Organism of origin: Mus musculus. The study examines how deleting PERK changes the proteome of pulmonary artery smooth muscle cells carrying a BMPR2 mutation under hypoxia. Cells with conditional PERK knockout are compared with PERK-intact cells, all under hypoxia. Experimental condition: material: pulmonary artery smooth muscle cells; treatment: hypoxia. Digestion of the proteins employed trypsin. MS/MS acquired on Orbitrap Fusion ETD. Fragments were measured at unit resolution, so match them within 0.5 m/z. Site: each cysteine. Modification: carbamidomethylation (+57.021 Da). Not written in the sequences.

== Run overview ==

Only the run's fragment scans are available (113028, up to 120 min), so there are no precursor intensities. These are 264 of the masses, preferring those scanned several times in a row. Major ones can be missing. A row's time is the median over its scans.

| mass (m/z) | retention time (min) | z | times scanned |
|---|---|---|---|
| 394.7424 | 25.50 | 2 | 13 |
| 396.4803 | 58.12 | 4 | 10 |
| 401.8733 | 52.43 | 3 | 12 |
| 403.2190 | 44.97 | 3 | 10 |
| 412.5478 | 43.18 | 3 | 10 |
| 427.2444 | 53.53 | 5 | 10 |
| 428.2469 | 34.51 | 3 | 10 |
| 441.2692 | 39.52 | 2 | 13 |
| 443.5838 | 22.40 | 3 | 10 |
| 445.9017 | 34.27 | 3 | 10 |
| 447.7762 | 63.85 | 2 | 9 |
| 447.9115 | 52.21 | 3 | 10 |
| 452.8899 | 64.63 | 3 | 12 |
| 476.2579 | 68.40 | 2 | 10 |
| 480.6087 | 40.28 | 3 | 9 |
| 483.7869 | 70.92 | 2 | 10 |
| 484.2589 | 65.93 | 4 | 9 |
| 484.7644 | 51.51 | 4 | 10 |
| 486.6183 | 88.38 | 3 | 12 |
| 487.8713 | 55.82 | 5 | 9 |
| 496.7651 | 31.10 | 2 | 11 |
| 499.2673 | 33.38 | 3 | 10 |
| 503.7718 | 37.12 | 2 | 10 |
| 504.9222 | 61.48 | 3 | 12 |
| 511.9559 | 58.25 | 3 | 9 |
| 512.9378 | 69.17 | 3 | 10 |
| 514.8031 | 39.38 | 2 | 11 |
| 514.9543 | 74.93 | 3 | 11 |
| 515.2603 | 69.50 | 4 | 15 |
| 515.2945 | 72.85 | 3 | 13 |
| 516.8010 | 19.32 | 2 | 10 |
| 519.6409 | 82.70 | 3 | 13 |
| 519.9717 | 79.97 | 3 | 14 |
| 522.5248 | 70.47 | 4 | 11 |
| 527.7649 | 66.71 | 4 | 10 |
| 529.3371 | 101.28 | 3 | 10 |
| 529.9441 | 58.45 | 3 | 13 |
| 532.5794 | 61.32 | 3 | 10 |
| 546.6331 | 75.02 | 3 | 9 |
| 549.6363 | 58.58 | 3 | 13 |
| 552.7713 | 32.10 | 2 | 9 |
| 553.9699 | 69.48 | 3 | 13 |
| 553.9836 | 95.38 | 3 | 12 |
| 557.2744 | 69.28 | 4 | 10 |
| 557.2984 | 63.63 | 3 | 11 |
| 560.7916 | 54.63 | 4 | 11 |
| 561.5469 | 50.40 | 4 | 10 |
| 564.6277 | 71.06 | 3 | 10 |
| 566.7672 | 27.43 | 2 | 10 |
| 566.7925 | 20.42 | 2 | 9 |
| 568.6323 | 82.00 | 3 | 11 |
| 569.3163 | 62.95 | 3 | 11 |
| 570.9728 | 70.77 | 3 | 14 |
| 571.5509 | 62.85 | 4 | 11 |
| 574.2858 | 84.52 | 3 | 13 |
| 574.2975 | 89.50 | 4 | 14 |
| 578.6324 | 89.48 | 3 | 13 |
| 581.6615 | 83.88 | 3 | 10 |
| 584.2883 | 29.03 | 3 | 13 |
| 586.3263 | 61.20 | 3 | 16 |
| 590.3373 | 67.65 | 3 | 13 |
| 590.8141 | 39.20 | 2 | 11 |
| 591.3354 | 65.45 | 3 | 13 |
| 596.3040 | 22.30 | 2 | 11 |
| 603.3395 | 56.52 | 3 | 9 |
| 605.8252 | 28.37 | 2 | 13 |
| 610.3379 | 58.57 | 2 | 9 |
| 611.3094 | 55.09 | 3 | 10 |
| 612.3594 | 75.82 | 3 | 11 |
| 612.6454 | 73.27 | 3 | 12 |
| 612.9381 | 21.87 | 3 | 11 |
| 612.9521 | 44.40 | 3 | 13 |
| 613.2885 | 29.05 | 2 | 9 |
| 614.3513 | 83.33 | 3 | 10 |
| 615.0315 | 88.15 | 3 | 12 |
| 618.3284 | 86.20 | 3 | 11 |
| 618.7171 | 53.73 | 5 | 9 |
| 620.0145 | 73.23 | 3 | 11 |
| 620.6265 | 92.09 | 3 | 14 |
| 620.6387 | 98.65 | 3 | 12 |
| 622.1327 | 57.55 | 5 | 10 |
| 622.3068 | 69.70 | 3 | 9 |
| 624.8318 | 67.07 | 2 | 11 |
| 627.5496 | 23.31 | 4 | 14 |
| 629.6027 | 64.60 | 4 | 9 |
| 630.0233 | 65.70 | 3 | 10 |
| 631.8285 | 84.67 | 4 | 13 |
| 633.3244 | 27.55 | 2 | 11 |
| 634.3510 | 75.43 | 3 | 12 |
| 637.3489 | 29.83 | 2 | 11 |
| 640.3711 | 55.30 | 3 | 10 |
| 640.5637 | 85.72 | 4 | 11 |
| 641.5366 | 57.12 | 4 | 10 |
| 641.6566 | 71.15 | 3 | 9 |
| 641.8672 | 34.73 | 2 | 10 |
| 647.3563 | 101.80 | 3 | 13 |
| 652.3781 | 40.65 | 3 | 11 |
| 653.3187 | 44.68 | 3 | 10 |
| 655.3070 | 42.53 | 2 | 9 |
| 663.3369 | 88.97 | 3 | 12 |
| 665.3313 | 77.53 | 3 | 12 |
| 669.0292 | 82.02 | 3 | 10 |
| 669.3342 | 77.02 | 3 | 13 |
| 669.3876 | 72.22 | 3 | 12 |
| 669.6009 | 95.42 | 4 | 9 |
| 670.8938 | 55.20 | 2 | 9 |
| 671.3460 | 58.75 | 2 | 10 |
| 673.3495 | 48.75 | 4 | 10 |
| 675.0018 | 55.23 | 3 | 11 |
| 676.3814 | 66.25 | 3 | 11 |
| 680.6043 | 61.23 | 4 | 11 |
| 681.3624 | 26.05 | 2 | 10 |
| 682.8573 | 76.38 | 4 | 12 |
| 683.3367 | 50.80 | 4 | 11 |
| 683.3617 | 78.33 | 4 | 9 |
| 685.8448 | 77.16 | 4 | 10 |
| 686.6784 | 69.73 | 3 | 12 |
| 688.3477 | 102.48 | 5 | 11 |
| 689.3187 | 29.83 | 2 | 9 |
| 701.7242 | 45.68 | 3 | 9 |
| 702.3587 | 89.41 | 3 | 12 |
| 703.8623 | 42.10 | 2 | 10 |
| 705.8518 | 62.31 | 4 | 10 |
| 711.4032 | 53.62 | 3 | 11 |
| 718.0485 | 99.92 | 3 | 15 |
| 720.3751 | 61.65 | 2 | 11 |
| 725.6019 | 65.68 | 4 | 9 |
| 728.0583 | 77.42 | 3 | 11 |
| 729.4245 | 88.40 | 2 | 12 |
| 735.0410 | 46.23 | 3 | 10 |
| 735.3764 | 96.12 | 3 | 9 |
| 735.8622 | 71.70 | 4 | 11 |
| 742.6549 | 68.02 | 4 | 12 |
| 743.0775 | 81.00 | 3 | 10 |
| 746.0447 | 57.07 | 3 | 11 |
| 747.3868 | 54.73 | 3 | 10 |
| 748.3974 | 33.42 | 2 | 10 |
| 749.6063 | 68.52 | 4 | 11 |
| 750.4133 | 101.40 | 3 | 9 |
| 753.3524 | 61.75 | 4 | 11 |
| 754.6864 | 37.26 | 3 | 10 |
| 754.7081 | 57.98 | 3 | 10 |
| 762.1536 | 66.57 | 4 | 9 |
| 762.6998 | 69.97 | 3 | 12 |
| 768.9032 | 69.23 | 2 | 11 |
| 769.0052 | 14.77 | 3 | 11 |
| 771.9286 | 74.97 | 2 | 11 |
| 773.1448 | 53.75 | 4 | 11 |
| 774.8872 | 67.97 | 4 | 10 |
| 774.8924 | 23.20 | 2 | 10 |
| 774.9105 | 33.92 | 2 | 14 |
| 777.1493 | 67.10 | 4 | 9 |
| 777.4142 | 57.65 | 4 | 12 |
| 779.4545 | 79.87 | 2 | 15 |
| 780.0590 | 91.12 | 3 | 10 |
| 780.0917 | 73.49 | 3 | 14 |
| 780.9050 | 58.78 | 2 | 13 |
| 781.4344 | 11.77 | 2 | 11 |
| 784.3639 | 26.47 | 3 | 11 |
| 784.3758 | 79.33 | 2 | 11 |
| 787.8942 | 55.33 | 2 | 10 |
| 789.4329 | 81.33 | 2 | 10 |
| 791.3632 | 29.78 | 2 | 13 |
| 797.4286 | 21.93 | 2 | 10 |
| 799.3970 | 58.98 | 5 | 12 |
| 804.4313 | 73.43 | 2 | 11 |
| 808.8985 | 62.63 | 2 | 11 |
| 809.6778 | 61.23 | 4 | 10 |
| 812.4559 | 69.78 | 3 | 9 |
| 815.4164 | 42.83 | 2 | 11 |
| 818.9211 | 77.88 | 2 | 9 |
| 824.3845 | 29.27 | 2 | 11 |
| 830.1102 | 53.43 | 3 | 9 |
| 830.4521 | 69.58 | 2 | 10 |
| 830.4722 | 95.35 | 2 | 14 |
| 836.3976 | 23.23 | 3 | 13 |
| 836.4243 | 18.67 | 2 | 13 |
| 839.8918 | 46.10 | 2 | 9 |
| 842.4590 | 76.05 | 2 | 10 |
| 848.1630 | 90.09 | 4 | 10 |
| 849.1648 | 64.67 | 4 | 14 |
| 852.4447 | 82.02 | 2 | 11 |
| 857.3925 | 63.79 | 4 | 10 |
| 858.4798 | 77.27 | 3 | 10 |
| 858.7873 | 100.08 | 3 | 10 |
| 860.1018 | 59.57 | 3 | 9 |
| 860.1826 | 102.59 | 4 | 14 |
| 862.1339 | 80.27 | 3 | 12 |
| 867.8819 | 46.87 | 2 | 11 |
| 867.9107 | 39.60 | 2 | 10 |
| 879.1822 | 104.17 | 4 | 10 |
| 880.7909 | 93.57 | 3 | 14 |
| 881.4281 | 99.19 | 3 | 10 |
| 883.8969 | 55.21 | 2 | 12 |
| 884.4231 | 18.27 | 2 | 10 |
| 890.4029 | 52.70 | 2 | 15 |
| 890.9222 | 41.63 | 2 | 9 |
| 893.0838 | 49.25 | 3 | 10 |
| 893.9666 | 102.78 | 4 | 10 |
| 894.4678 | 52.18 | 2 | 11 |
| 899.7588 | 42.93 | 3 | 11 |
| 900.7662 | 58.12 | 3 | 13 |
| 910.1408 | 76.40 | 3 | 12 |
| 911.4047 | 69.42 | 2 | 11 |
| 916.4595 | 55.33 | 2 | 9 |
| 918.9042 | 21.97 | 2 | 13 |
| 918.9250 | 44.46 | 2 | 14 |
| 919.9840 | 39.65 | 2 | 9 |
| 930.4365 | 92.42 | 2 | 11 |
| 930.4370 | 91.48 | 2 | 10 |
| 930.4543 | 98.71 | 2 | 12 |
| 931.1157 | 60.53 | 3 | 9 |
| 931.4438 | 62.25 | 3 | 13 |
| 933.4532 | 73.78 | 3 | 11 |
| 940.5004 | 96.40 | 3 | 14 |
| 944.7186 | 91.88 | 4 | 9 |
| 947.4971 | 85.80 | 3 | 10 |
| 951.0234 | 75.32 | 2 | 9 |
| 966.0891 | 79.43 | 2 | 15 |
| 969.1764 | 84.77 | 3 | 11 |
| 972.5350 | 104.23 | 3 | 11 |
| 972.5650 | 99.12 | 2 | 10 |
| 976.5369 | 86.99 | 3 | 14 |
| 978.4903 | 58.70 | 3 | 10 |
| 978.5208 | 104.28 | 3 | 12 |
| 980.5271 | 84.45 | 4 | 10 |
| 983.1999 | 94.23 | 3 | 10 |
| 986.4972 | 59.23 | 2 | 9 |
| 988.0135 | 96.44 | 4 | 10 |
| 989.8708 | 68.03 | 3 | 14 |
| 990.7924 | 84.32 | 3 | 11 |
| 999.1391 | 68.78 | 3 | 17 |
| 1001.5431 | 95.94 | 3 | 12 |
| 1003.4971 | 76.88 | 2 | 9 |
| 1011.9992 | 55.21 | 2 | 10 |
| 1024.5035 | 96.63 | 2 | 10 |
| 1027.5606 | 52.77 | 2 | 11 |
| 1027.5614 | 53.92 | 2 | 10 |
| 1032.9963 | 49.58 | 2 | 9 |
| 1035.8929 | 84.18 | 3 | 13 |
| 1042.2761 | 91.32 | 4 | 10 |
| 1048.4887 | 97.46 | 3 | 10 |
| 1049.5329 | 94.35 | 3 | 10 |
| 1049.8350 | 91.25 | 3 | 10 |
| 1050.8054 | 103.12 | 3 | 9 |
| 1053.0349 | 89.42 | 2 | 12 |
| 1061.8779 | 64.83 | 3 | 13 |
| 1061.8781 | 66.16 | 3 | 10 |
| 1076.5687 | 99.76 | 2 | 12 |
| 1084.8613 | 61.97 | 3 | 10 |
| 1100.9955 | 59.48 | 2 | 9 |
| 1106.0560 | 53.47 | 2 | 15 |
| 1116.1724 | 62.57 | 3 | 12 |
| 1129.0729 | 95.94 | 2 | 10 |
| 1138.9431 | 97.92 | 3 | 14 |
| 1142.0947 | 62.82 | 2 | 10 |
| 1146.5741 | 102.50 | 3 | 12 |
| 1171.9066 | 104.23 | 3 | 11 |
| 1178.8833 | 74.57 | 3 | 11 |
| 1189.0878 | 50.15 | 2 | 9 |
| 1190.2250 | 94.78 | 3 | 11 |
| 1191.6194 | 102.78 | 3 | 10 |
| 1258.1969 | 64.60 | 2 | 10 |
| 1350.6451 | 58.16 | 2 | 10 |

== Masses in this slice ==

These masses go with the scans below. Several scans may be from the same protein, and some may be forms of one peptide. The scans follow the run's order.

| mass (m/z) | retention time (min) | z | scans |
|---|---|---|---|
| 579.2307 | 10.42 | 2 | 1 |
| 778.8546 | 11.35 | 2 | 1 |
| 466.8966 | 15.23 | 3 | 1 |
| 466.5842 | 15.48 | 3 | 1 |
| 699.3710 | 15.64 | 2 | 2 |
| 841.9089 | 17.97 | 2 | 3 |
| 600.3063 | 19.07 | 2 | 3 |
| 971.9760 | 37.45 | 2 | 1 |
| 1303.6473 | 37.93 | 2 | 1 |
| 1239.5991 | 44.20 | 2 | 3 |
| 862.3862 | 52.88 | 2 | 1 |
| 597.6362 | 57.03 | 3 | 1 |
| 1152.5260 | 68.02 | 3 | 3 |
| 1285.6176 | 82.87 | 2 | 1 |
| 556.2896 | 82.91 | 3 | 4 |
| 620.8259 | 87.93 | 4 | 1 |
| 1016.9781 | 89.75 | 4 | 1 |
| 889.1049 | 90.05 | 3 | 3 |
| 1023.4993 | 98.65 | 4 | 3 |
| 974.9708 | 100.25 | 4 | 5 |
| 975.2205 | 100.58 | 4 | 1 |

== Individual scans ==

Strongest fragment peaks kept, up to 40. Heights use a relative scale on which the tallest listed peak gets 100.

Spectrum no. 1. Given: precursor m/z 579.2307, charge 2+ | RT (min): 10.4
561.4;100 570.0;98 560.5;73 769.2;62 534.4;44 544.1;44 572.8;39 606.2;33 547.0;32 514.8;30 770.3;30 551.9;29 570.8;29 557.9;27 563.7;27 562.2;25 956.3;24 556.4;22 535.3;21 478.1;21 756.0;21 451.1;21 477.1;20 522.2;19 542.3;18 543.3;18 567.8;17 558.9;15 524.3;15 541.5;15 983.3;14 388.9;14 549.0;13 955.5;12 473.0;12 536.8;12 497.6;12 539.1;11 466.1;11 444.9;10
Sequences that fit:
1) DSGEYECAAR (prob. 99%)
Source protein: Platelet-derived growth factor receptor alpha (Pdgfra, P26618)
Peak labels:
- 388.9: b4+
- 477.1: y4+
- 478.1: y8++
- 551.9: b5+
- 570.0: precursor-H2O++
- 606.2: y5+
- 769.2: y6+
- 770.3: y6+ isotope
- 955.5: y8+
- 983.3: b9+

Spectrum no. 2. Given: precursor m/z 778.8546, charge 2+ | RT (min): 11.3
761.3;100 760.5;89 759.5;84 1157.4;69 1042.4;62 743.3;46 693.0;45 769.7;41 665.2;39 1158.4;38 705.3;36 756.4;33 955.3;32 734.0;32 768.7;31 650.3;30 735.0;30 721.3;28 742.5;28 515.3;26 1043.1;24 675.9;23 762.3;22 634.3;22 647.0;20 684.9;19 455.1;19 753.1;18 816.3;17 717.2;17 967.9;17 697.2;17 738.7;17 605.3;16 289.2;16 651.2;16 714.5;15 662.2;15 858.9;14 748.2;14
Sequences that fit:
1) ATVKDSGEYECAAR (prob. 90%)
Source protein: Platelet-derived growth factor receptor alpha (Pdgfra, P26618)
Peak labels:
- 515.3: b5+
- 634.3: y11-H2O++
- 693.0: y12++
- 743.3: y13++
- 769.7: precursor-H2O++
- 955.3: y8+
- 1042.4: y9+
- 1157.4: y10+
- 1158.4: y10+ isotope

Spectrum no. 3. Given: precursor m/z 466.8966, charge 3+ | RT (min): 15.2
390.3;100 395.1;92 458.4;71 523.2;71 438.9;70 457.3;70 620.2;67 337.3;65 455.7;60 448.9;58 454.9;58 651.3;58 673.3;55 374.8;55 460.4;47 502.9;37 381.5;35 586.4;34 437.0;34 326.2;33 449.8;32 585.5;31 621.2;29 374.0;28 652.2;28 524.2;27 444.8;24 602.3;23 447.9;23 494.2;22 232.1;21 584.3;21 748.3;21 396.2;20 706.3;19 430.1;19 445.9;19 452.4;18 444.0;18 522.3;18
Sequences that fit:
1) INQTYQQQYGR (prob. 99%)
Source protein: Annexin A4 (Anxa4, P97429)
Peak labels:
- 232.1: y2+
- 326.2: y5++
- 374.8: b6++
- 390.3: y6++
- 395.1: y3+
- 396.2: y3+ isotope
- 438.9: b7++
- 457.3: b4+
- 502.9: b8++
- 522.3: y8++
- 523.2: y4+
- 524.2: y4+ isotope
- 584.3: b9++
- 586.4: y9++
- 602.3: b5-H2O+
- 620.2: b5+
- 621.2: b5+ isotope
- 651.3: y5+
- 652.2: y5+ isotope
- 748.3: b6+

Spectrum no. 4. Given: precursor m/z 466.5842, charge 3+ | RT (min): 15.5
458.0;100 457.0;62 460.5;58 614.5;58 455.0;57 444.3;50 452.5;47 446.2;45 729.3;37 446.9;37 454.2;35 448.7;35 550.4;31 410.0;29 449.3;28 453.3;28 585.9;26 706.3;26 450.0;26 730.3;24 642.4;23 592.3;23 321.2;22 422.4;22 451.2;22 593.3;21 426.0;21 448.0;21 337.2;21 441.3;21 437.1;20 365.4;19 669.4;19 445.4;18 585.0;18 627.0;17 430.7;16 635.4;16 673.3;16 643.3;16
Sequences that fit:
1) GLKEQLSEQTHK (prob. 90%)
Source protein: Uveal autoantigen with coiled-coil domains and ankyrin repeats (Uaca, Q8CGB3)
Peak labels:
- 365.4: y6++
- 550.4: y9++
- 614.5: y10++
- 642.4: y5+
- 669.4: b6+
- 729.3: y6+

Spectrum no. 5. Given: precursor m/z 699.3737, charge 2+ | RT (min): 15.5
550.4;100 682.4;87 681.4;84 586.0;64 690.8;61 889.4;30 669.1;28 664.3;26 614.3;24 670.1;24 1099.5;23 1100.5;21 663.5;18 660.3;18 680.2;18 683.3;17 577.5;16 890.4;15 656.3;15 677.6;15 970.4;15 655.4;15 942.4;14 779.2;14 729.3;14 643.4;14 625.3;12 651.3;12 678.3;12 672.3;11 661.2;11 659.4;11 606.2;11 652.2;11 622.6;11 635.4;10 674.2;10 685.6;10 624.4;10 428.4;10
Same neutral mass as scan 4, in a different charge state and at about the same time. Recurring here: that scan's y6+, y9++ and y10++.
Sequences that fit:
1) GLKEQLSEQTHK (prob. 90%)
Source protein: Uveal autoantigen with coiled-coil domains and ankyrin repeats (Uaca, Q8CGB3)
Peak labels:
- 428.4: b4+
- 550.4: y9++
- 614.3: y10++
- 651.3: b6-H2O+
- 729.3: y6+
- 970.4: y8+
- 1099.5: y9+

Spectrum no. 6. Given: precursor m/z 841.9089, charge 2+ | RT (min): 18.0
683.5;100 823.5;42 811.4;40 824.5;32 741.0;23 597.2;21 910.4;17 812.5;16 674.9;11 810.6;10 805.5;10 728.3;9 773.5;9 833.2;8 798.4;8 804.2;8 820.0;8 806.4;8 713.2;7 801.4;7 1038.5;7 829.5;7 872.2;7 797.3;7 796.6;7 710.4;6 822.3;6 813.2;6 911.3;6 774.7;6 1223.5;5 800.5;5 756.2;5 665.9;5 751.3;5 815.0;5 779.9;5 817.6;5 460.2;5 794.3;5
Sequences that fit:
1) TTDPETQVTLHNNGR (prob. 99%)
Source protein: Platelet-derived growth factor receptor alpha (Pdgfra, P26618)
Peak labels:
- 460.2: y4+
- 597.2: y5+
- 683.5: y12++
- 710.4: y6+
- 741.0: y13++
- 756.2: b7-NH3+
- 773.5: b7+
- 794.3: y7-NH3+
- 811.4: y7+
- 812.5: y7+ isotope
- 833.2: precursor-H2O++
- 872.2: b8+
- 910.4: y8+
- 911.3: y8+ isotope
- 1038.5: y9+
- 1223.5: b11+

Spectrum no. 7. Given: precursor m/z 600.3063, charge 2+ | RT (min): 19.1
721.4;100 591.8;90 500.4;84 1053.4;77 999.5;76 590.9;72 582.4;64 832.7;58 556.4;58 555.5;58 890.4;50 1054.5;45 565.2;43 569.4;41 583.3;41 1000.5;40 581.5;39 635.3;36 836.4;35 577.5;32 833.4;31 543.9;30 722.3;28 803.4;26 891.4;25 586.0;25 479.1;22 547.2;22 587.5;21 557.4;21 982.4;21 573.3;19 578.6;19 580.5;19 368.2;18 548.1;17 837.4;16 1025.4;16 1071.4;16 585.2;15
Sequences that fit:
1) SLYDRPASYK (prob. 99%)
Source protein: Platelet-derived growth factor receptor alpha (Pdgfra, P26618)
Peak labels:
- 479.1: b4+
- 500.4: y8++
- 547.2: y5-H2O+
- 565.2: y5+
- 590.9: precursor-H2O++
- 635.3: b5+
- 721.4: y6+
- 722.3: y6+ isotope
- 803.4: b7+
- 836.4: y7+
- 837.4: y7+ isotope
- 890.4: b8+
- 891.4: b8+ isotope
- 982.4: y8-NH3+
- 999.5: y8+
- 1000.5: y8+ isotope
- 1025.4: a9+
- 1053.4: b9+
- 1054.5: b9+ isotope

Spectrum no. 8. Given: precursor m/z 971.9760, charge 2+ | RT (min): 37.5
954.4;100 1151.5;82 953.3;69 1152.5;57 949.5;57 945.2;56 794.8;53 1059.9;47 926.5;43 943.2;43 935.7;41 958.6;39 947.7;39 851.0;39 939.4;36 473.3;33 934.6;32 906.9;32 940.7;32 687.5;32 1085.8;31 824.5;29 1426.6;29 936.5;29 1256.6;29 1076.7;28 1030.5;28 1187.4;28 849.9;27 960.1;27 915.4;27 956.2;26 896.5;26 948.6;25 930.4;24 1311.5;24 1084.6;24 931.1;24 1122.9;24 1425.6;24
Sequences that fit:
1) LLQYNCPTEHVDLQGR (prob. 99%)
Source protein: Uveal autoantigen with coiled-coil domains and ankyrin repeats (Uaca, Q8CGB3)
Peak labels:
- 473.3: y4+
- 687.5: y6+
- 794.8: y13++
- 824.5: y7+
- 849.9: y14-H2O++
- 915.4: y15++
- 953.3: y8+
- 1151.5: y10+
- 1152.5: y10+ isotope
- 1256.6: b10+
- 1311.5: y11+
- 1425.6: y12+

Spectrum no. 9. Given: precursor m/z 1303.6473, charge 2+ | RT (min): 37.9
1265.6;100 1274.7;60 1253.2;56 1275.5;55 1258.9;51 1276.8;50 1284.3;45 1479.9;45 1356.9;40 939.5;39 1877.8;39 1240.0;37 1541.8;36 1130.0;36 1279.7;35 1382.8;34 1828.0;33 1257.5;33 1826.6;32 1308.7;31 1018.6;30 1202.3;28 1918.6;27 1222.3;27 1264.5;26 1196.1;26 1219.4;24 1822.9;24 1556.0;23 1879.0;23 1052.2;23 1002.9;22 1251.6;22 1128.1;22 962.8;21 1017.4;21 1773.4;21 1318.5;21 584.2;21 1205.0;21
Sequences that fit:
1) VVGNPFDSRTEQGPQVDETQFKK (prob. 90%)
Source protein: Aldehyde dehydrogenase, mitochondrial (Aldh2, P47738)
Peak labels:
- 939.5: y16++
- 1202.3: b11+
- 1205.0: y21++
- 1219.4: y10+
- 1276.8: y11+
- 1826.6: b17+
- 1877.8: y16+
- 1879.0: y16+ isotope

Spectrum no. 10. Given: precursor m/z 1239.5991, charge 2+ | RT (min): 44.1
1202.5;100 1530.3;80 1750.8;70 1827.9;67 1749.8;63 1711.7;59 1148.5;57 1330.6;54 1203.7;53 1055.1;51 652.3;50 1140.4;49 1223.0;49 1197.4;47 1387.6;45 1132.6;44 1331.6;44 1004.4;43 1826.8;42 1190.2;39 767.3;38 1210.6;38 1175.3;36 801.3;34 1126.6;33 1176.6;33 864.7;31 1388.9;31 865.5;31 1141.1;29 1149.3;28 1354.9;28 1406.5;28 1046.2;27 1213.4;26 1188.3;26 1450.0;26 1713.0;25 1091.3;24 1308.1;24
Compared with scan 9, the neutral mass is about 128.10 Da lighter. Shared peaks include scan 9's b11+ and b17+. Moved by the same mass: that scan's y11+ to 1148.5 (y10+ here), y16+ to 1749.8 (y15+ here).
Sequences that fit:
1) VVGNPFDSRTEQGPQVDETQFK (prob. 90%)
Source protein: Aldehyde dehydrogenase, mitochondrial (Aldh2, P47738)
Peak labels:
- 652.3: y5+
- 767.3: y6+
- 1046.2: y18-H2O++
- 1055.1: y18++
- 1140.4: y20++
- 1148.5: y10+
- 1149.3: y10+ isotope
- 1190.2: y21++
- 1202.5: b11+
- 1203.7: b11+ isotope
- 1330.6: b12+
- 1331.6: b12+ isotope
- 1387.6: b13+
- 1711.7: b16+
- 1749.8: y15+
- 1750.8: y15+ isotope
- 1826.8: b17+

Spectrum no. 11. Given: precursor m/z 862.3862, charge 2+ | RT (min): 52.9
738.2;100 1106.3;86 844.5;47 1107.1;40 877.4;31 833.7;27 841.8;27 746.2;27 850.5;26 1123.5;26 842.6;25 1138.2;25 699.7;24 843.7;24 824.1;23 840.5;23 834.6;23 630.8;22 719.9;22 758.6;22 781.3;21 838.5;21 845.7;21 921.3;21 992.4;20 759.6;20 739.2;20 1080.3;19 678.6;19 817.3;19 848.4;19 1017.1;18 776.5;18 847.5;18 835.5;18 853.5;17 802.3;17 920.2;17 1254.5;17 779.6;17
Sequences that fit:
1) GLDIAMMDMCPGEKR (prob. 99%)
Source protein: Peptidyl-prolyl cis-trans isomerase FKBP7 (Fkbp7, O54998)
Peak labels:
- 719.9: y12++
- 746.2: y6+
- 847.5: b8+
- 853.5: precursor-H2O++
- 877.4: y7+
- 992.4: y8+
- 1123.5: y9+
- 1254.5: y10+

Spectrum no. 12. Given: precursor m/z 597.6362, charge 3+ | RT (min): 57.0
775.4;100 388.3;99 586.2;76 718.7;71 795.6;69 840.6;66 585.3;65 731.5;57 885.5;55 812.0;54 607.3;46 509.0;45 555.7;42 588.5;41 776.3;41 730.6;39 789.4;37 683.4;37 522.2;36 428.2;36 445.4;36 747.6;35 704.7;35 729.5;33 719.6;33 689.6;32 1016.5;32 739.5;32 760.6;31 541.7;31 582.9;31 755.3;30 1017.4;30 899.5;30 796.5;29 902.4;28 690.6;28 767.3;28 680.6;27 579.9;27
Sequences that fit:
1) KDLDIFGLNPADESTR (prob. 90%)
Source protein: Platelet-derived growth factor receptor alpha (Pdgfra, P26618)
Peak labels:
- 445.4: y8++
- 509.0: b9++
- 585.3: b5+
- 607.3: y5+
- 775.4: y7+
- 776.3: y7+ isotope
- 789.4: b7+
- 902.4: b8+
- 1016.5: b9+

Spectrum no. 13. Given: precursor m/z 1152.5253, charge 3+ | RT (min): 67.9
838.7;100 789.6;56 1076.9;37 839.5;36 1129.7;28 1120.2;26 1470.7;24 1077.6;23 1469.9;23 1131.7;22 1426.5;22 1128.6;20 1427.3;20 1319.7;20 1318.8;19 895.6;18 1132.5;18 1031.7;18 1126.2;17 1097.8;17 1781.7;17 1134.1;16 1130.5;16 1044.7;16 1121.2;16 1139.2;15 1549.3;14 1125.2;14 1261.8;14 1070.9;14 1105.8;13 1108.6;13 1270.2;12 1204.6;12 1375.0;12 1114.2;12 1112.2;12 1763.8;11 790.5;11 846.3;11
Sequences that fit:
1) VEMGTSSQNDVDMSWIPQETLNQINKAS(+79.97)PR (prob. 80%)
2) VEMGTSSQNDVDMSWIPQET(+79.97)LNQINKASPR (prob. 5%)
Positional isomers that this scan does not fully resolve.
Source protein: Translocon-associated protein subunit alpha (Ssr1, Q9CY50)
Peak labels, assuming the first:
- 789.6: y14-H3PO4++
- 838.7: y14++
- 1031.7: y17++
- 1076.9: y28+++
- 1105.8: y19-H3PO4++
- 1120.2: precursor-H3PO4+++
- 1261.8: y21++
- 1318.8: y22++
- 1426.5: y24++
- 1469.9: y25++

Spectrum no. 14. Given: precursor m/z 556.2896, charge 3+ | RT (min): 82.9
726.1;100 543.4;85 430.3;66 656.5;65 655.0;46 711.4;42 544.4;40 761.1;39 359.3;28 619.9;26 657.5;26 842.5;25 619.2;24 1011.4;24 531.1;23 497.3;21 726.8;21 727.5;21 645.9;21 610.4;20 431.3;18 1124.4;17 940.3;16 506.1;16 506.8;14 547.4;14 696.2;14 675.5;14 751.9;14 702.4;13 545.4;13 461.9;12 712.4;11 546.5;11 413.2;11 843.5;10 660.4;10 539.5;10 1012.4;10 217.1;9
Sequences that fit:
1) SETSGSFEDALLAIVK (prob. 99%)
Source protein: Annexin A4 (Anxa4, P97429)
Peak labels:
- 217.1: b2+
- 359.3: y3+
- 430.3: y4+
- 431.3: y4+ isotope
- 497.3: b10-H2O++
- 506.1: b10++
- 531.1: b6-H2O+
- 543.4: y5+
- 544.4: y5+ isotope
- 610.4: b12-H2O++
- 619.2: b12++
- 645.9: b13-H2O++
- 655.0: b13++
- 656.5: y6+
- 657.5: y6+ isotope
- 675.5: y13++
- 696.2: b7+
- 702.4: b14-H2O++
- 711.4: b14++
- 726.1: y14++
- 727.5: y7+
- 751.9: b15-H2O++
- 761.1: b15++
- 842.5: y8+
- 843.5: y8+ isotope
- 940.3: b9+
- 1011.4: b10+
- 1012.4: b10+ isotope
- 1124.4: b11+

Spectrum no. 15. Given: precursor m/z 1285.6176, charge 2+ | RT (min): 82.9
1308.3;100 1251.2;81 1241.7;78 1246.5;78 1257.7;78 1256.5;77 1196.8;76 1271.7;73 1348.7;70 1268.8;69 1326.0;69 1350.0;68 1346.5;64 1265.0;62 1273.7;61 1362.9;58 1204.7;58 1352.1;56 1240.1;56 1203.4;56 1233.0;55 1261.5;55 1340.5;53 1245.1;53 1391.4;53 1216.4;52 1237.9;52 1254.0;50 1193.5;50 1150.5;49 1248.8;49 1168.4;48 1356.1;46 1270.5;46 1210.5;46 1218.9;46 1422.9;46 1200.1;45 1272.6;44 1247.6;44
Sequences that fit: unidentified

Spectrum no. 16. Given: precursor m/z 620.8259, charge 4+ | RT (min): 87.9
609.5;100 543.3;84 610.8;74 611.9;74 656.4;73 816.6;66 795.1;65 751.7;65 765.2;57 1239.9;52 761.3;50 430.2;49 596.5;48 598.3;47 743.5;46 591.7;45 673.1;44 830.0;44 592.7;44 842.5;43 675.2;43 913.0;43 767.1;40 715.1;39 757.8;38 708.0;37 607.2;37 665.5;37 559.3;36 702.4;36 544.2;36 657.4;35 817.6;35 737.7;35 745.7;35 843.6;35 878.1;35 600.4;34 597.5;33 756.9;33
Against scan 14, the neutral mass is about 813.43 Da heavier. Shared peaks include that scan's y4+, y5+, y6+, y8+ and y13++. Moved by the same mass, divided by the ion's charge: that scan's b10++ to 913.0 (b17++ here).
Sequences that fit:
1) DIEQSIKSETSGSFEDALLAIVK (prob. 90%)
Source protein: Annexin A4 (Anxa4, P97429)
Peak labels:
- 430.2: y4+
- 543.3: y5+
- 544.2: y5+ isotope
- 656.4: y6+
- 657.4: y6+ isotope
- 675.2: y13++
- 842.5: y8+
- 913.0: b17++

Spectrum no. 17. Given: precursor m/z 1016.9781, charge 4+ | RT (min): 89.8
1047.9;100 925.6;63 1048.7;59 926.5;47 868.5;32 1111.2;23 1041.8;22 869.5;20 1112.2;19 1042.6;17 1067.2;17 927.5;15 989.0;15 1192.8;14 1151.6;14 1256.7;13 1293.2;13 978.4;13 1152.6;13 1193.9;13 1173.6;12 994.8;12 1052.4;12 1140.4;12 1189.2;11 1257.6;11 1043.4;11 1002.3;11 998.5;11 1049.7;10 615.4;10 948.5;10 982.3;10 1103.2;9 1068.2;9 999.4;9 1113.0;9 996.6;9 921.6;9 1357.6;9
Sequences that fit:
1) QCNEVESGYYFTTLDHYIYEAEEANLGPGVIVVER (prob. 60%)
Source protein: Laminin subunit beta-1 (Lamb1, P02469), if the peptide is right
Peak labels:
- 615.4: y5+
- 868.5: y8+
- 869.5: y8+ isotope
- 925.6: y9+
- 926.5: y9+ isotope
- 1111.2: b18++
- 1192.8: b19++

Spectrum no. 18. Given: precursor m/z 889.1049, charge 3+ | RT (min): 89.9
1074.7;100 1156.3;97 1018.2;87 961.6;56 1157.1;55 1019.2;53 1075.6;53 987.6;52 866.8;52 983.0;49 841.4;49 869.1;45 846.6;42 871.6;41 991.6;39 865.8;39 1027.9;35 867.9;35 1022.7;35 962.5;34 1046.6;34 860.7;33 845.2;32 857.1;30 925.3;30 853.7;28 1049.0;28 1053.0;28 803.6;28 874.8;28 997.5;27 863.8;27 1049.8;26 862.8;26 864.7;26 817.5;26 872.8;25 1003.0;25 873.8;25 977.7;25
Sequences that fit:
1) SGPIYIITEYCFYGDLVNYLHK (prob. 90%)
Source protein: Platelet-derived growth factor receptor alpha (Pdgfra, P26618)
Peak labels:
- 817.5: a8+
- 846.6: y13++
- 961.6: y15++
- 1018.2: y16++
- 1074.7: y17++
- 1156.3: y18++

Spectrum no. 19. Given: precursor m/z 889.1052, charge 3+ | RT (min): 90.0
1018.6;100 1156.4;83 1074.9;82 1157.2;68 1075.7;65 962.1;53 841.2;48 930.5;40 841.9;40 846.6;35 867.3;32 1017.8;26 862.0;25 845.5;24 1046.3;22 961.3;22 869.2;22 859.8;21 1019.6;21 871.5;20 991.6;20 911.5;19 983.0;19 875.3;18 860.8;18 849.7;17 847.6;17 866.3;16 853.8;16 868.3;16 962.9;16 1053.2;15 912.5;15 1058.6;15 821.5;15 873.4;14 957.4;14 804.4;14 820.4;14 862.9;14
The same precursor as scan 18 and at about the same time. Recurring here: that scan's y13++, y17++ and y18++.
Sequences that fit:
1) SGPIYIITEYCFYGDLVNYLHK (prob. 90%)
Source protein: Platelet-derived growth factor receptor alpha (Pdgfra, P26618)
Peak labels:
- 804.4: b13++
- 841.2: y20+++
- 845.5: b8+
- 846.6: y13++
- 1058.6: y9+
- 1074.9: y17++
- 1156.4: y18++

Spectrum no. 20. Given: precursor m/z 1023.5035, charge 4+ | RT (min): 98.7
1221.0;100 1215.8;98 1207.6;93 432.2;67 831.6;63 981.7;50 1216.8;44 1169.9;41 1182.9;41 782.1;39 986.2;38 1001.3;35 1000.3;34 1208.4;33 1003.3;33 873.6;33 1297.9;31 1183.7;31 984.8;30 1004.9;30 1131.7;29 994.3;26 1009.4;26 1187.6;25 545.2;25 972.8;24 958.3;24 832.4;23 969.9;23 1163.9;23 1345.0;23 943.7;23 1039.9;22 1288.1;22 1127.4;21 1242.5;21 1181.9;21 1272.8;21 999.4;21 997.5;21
Sequences that fit:
1) HIYIYVPDPDMAFVPLGMTDSLVIVEEDDSAIIPCR (prob. 60%)
Source protein: Platelet-derived growth factor receptor alpha (Pdgfra, P26618), if the peptide is right
Peak labels:
- 432.2: y3+
- 545.2: y4+
- 782.1: b13++
- 831.6: b14++
- 1001.3: b8+
- 1181.9: b21++
- 1215.8: y22++
- 1288.1: b23++
- 1345.0: b24++

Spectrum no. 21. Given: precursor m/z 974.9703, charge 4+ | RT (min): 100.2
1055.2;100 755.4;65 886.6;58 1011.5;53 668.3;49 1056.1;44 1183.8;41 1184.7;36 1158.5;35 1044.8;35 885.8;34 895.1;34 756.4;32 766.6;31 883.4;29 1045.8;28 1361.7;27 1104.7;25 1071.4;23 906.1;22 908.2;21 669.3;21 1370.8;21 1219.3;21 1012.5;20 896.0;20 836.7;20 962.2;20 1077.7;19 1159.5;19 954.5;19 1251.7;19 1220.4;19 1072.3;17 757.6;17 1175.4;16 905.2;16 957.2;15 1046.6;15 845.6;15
Sequences that fit:
1) DLDKANYLSQALQAGTVWINCYDVFGAQSPFGGYK (prob. 90%)
Source protein: Aldehyde dehydrogenase, mitochondrial (Aldh2, P47738)
Peak labels:
- 668.3: y6+
- 669.3: y6+ isotope
- 755.4: y7+
- 756.4: y7+ isotope
- 766.6: b14++
- 845.6: b16++
- 883.4: y8+
- 895.1: b17++
- 954.5: y9+
- 962.2: y17++
- 1011.5: y10+
- 1012.5: y10+ isotope
- 1044.8: b19++
- 1055.2: y18++
- 1104.7: y19++
- 1158.5: y11+
- 1159.5: y11+ isotope
- 1183.8: y21++
- 1219.3: y22++
- 1361.7: b24-NH3++ or b24-H2O++

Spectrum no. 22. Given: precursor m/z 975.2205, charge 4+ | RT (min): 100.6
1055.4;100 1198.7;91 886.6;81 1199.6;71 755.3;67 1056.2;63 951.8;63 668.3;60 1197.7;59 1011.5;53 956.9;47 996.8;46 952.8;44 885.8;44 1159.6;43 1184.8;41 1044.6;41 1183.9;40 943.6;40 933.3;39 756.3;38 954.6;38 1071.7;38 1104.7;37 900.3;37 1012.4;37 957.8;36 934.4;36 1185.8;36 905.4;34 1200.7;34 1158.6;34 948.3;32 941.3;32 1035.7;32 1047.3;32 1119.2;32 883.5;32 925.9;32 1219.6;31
Sequences that fit:
1) DLDKANYLSQALQAGTVWINCYDVFGAQSPFGGYK via the M+1 peak (prob. 80%)
Source protein: Aldehyde dehydrogenase, mitochondrial (Aldh2, P47738), if the peptide is right
Peak labels:
- 668.3: y6+
- 755.3: y7+
- 756.3: y7+ isotope
- 883.5: y8+
- 954.6: y9+
- 1011.5: y10+
- 1012.4: y10+ isotope
- 1044.6: b19++
- 1104.7: y19++
- 1158.6: y11+
- 1219.6: b11+

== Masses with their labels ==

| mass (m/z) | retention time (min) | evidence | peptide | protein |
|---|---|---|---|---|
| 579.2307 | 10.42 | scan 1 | DSGEYECAAR | Pdgfra |
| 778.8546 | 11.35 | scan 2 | ATVKDSGEYECAAR | Pdgfra |
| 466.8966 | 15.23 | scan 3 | INQTYQQQYGR | Anxa4 |
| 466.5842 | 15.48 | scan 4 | GLKEQLSEQTHK | Uaca |
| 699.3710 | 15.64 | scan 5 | GLKEQLSEQTHK | Uaca |
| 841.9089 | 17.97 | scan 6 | TTDPETQVTLHNNGR | Pdgfra |
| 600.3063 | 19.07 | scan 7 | SLYDRPASYK | Pdgfra |
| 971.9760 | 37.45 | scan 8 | LLQYNCPTEHVDLQGR | Uaca |
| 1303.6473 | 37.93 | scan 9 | VVGNPFDSRTEQGPQVDETQFKK | Aldh2 |
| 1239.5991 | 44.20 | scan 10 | VVGNPFDSRTEQGPQVDETQFK | Aldh2 |
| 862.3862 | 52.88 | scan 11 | GLDIAMMDMCPGEKR | Fkbp7 |
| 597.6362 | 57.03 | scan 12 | KDLDIFGLNPADESTR | Pdgfra |
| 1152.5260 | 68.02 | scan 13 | VEMGTSSQNDVDMSWIPQETLNQINKAS(+79.97)PR (site uncertain) | Ssr1 |
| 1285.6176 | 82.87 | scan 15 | unknown | - |
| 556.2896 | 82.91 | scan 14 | SETSGSFEDALLAIVK | Anxa4 |
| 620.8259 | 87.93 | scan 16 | DIEQSIKSETSGSFEDALLAIVK | Anxa4 |
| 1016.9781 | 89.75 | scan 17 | QCNEVESGYYFTTLDHYIYEAEEANLGPGVIVVER (uncertain) | Lamb1, if the peptide is right |
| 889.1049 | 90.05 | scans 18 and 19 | SGPIYIITEYCFYGDLVNYLHK | Pdgfra |
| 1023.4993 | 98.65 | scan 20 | HIYIYVPDPDMAFVPLGMTDSLVIVEEDDSAIIPCR (uncertain) | Pdgfra, if the peptide is right |
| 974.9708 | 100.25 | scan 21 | DLDKANYLSQALQAGTVWINCYDVFGAQSPFGGYK | Aldh2 |
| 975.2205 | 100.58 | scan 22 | DLDKANYLSQALQAGTVWINCYDVFGAQSPFGGYK via the M+1 peak (uncertain) | Aldh2, if the peptide is right |

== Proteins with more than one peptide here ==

- Scans 1, 2, 6, 7, 12, 18 and 19: 6 peptides of Platelet-derived growth factor receptor alpha (Pdgfra, P26618). These scans cover residues 152-166, 280-293, 667-688, 703-718 and 760-769 of its 1089 residues. Scan 20 may belong here too.
- Scans 3, 14 and 16: 3 peptides of Annexin A4 (Anxa4, P97429). These scans cover residues 124-134 and 219-241 of its 319 residues.
- Scans 4, 5 and 8: 2 peptides of Uveal autoantigen with coiled-coil domains and ankyrin repeats (Uaca, Q8CGB3). These scans cover residues 122-137 and 1006-1017 of its 1411 residues.
- Scans 9, 10 and 21: 3 peptides of Aldehyde dehydrogenase, mitochondrial (Aldh2, P47738). These scans cover residues 349-371 and 454-488 of its 519 residues. Scan 22 may belong here too.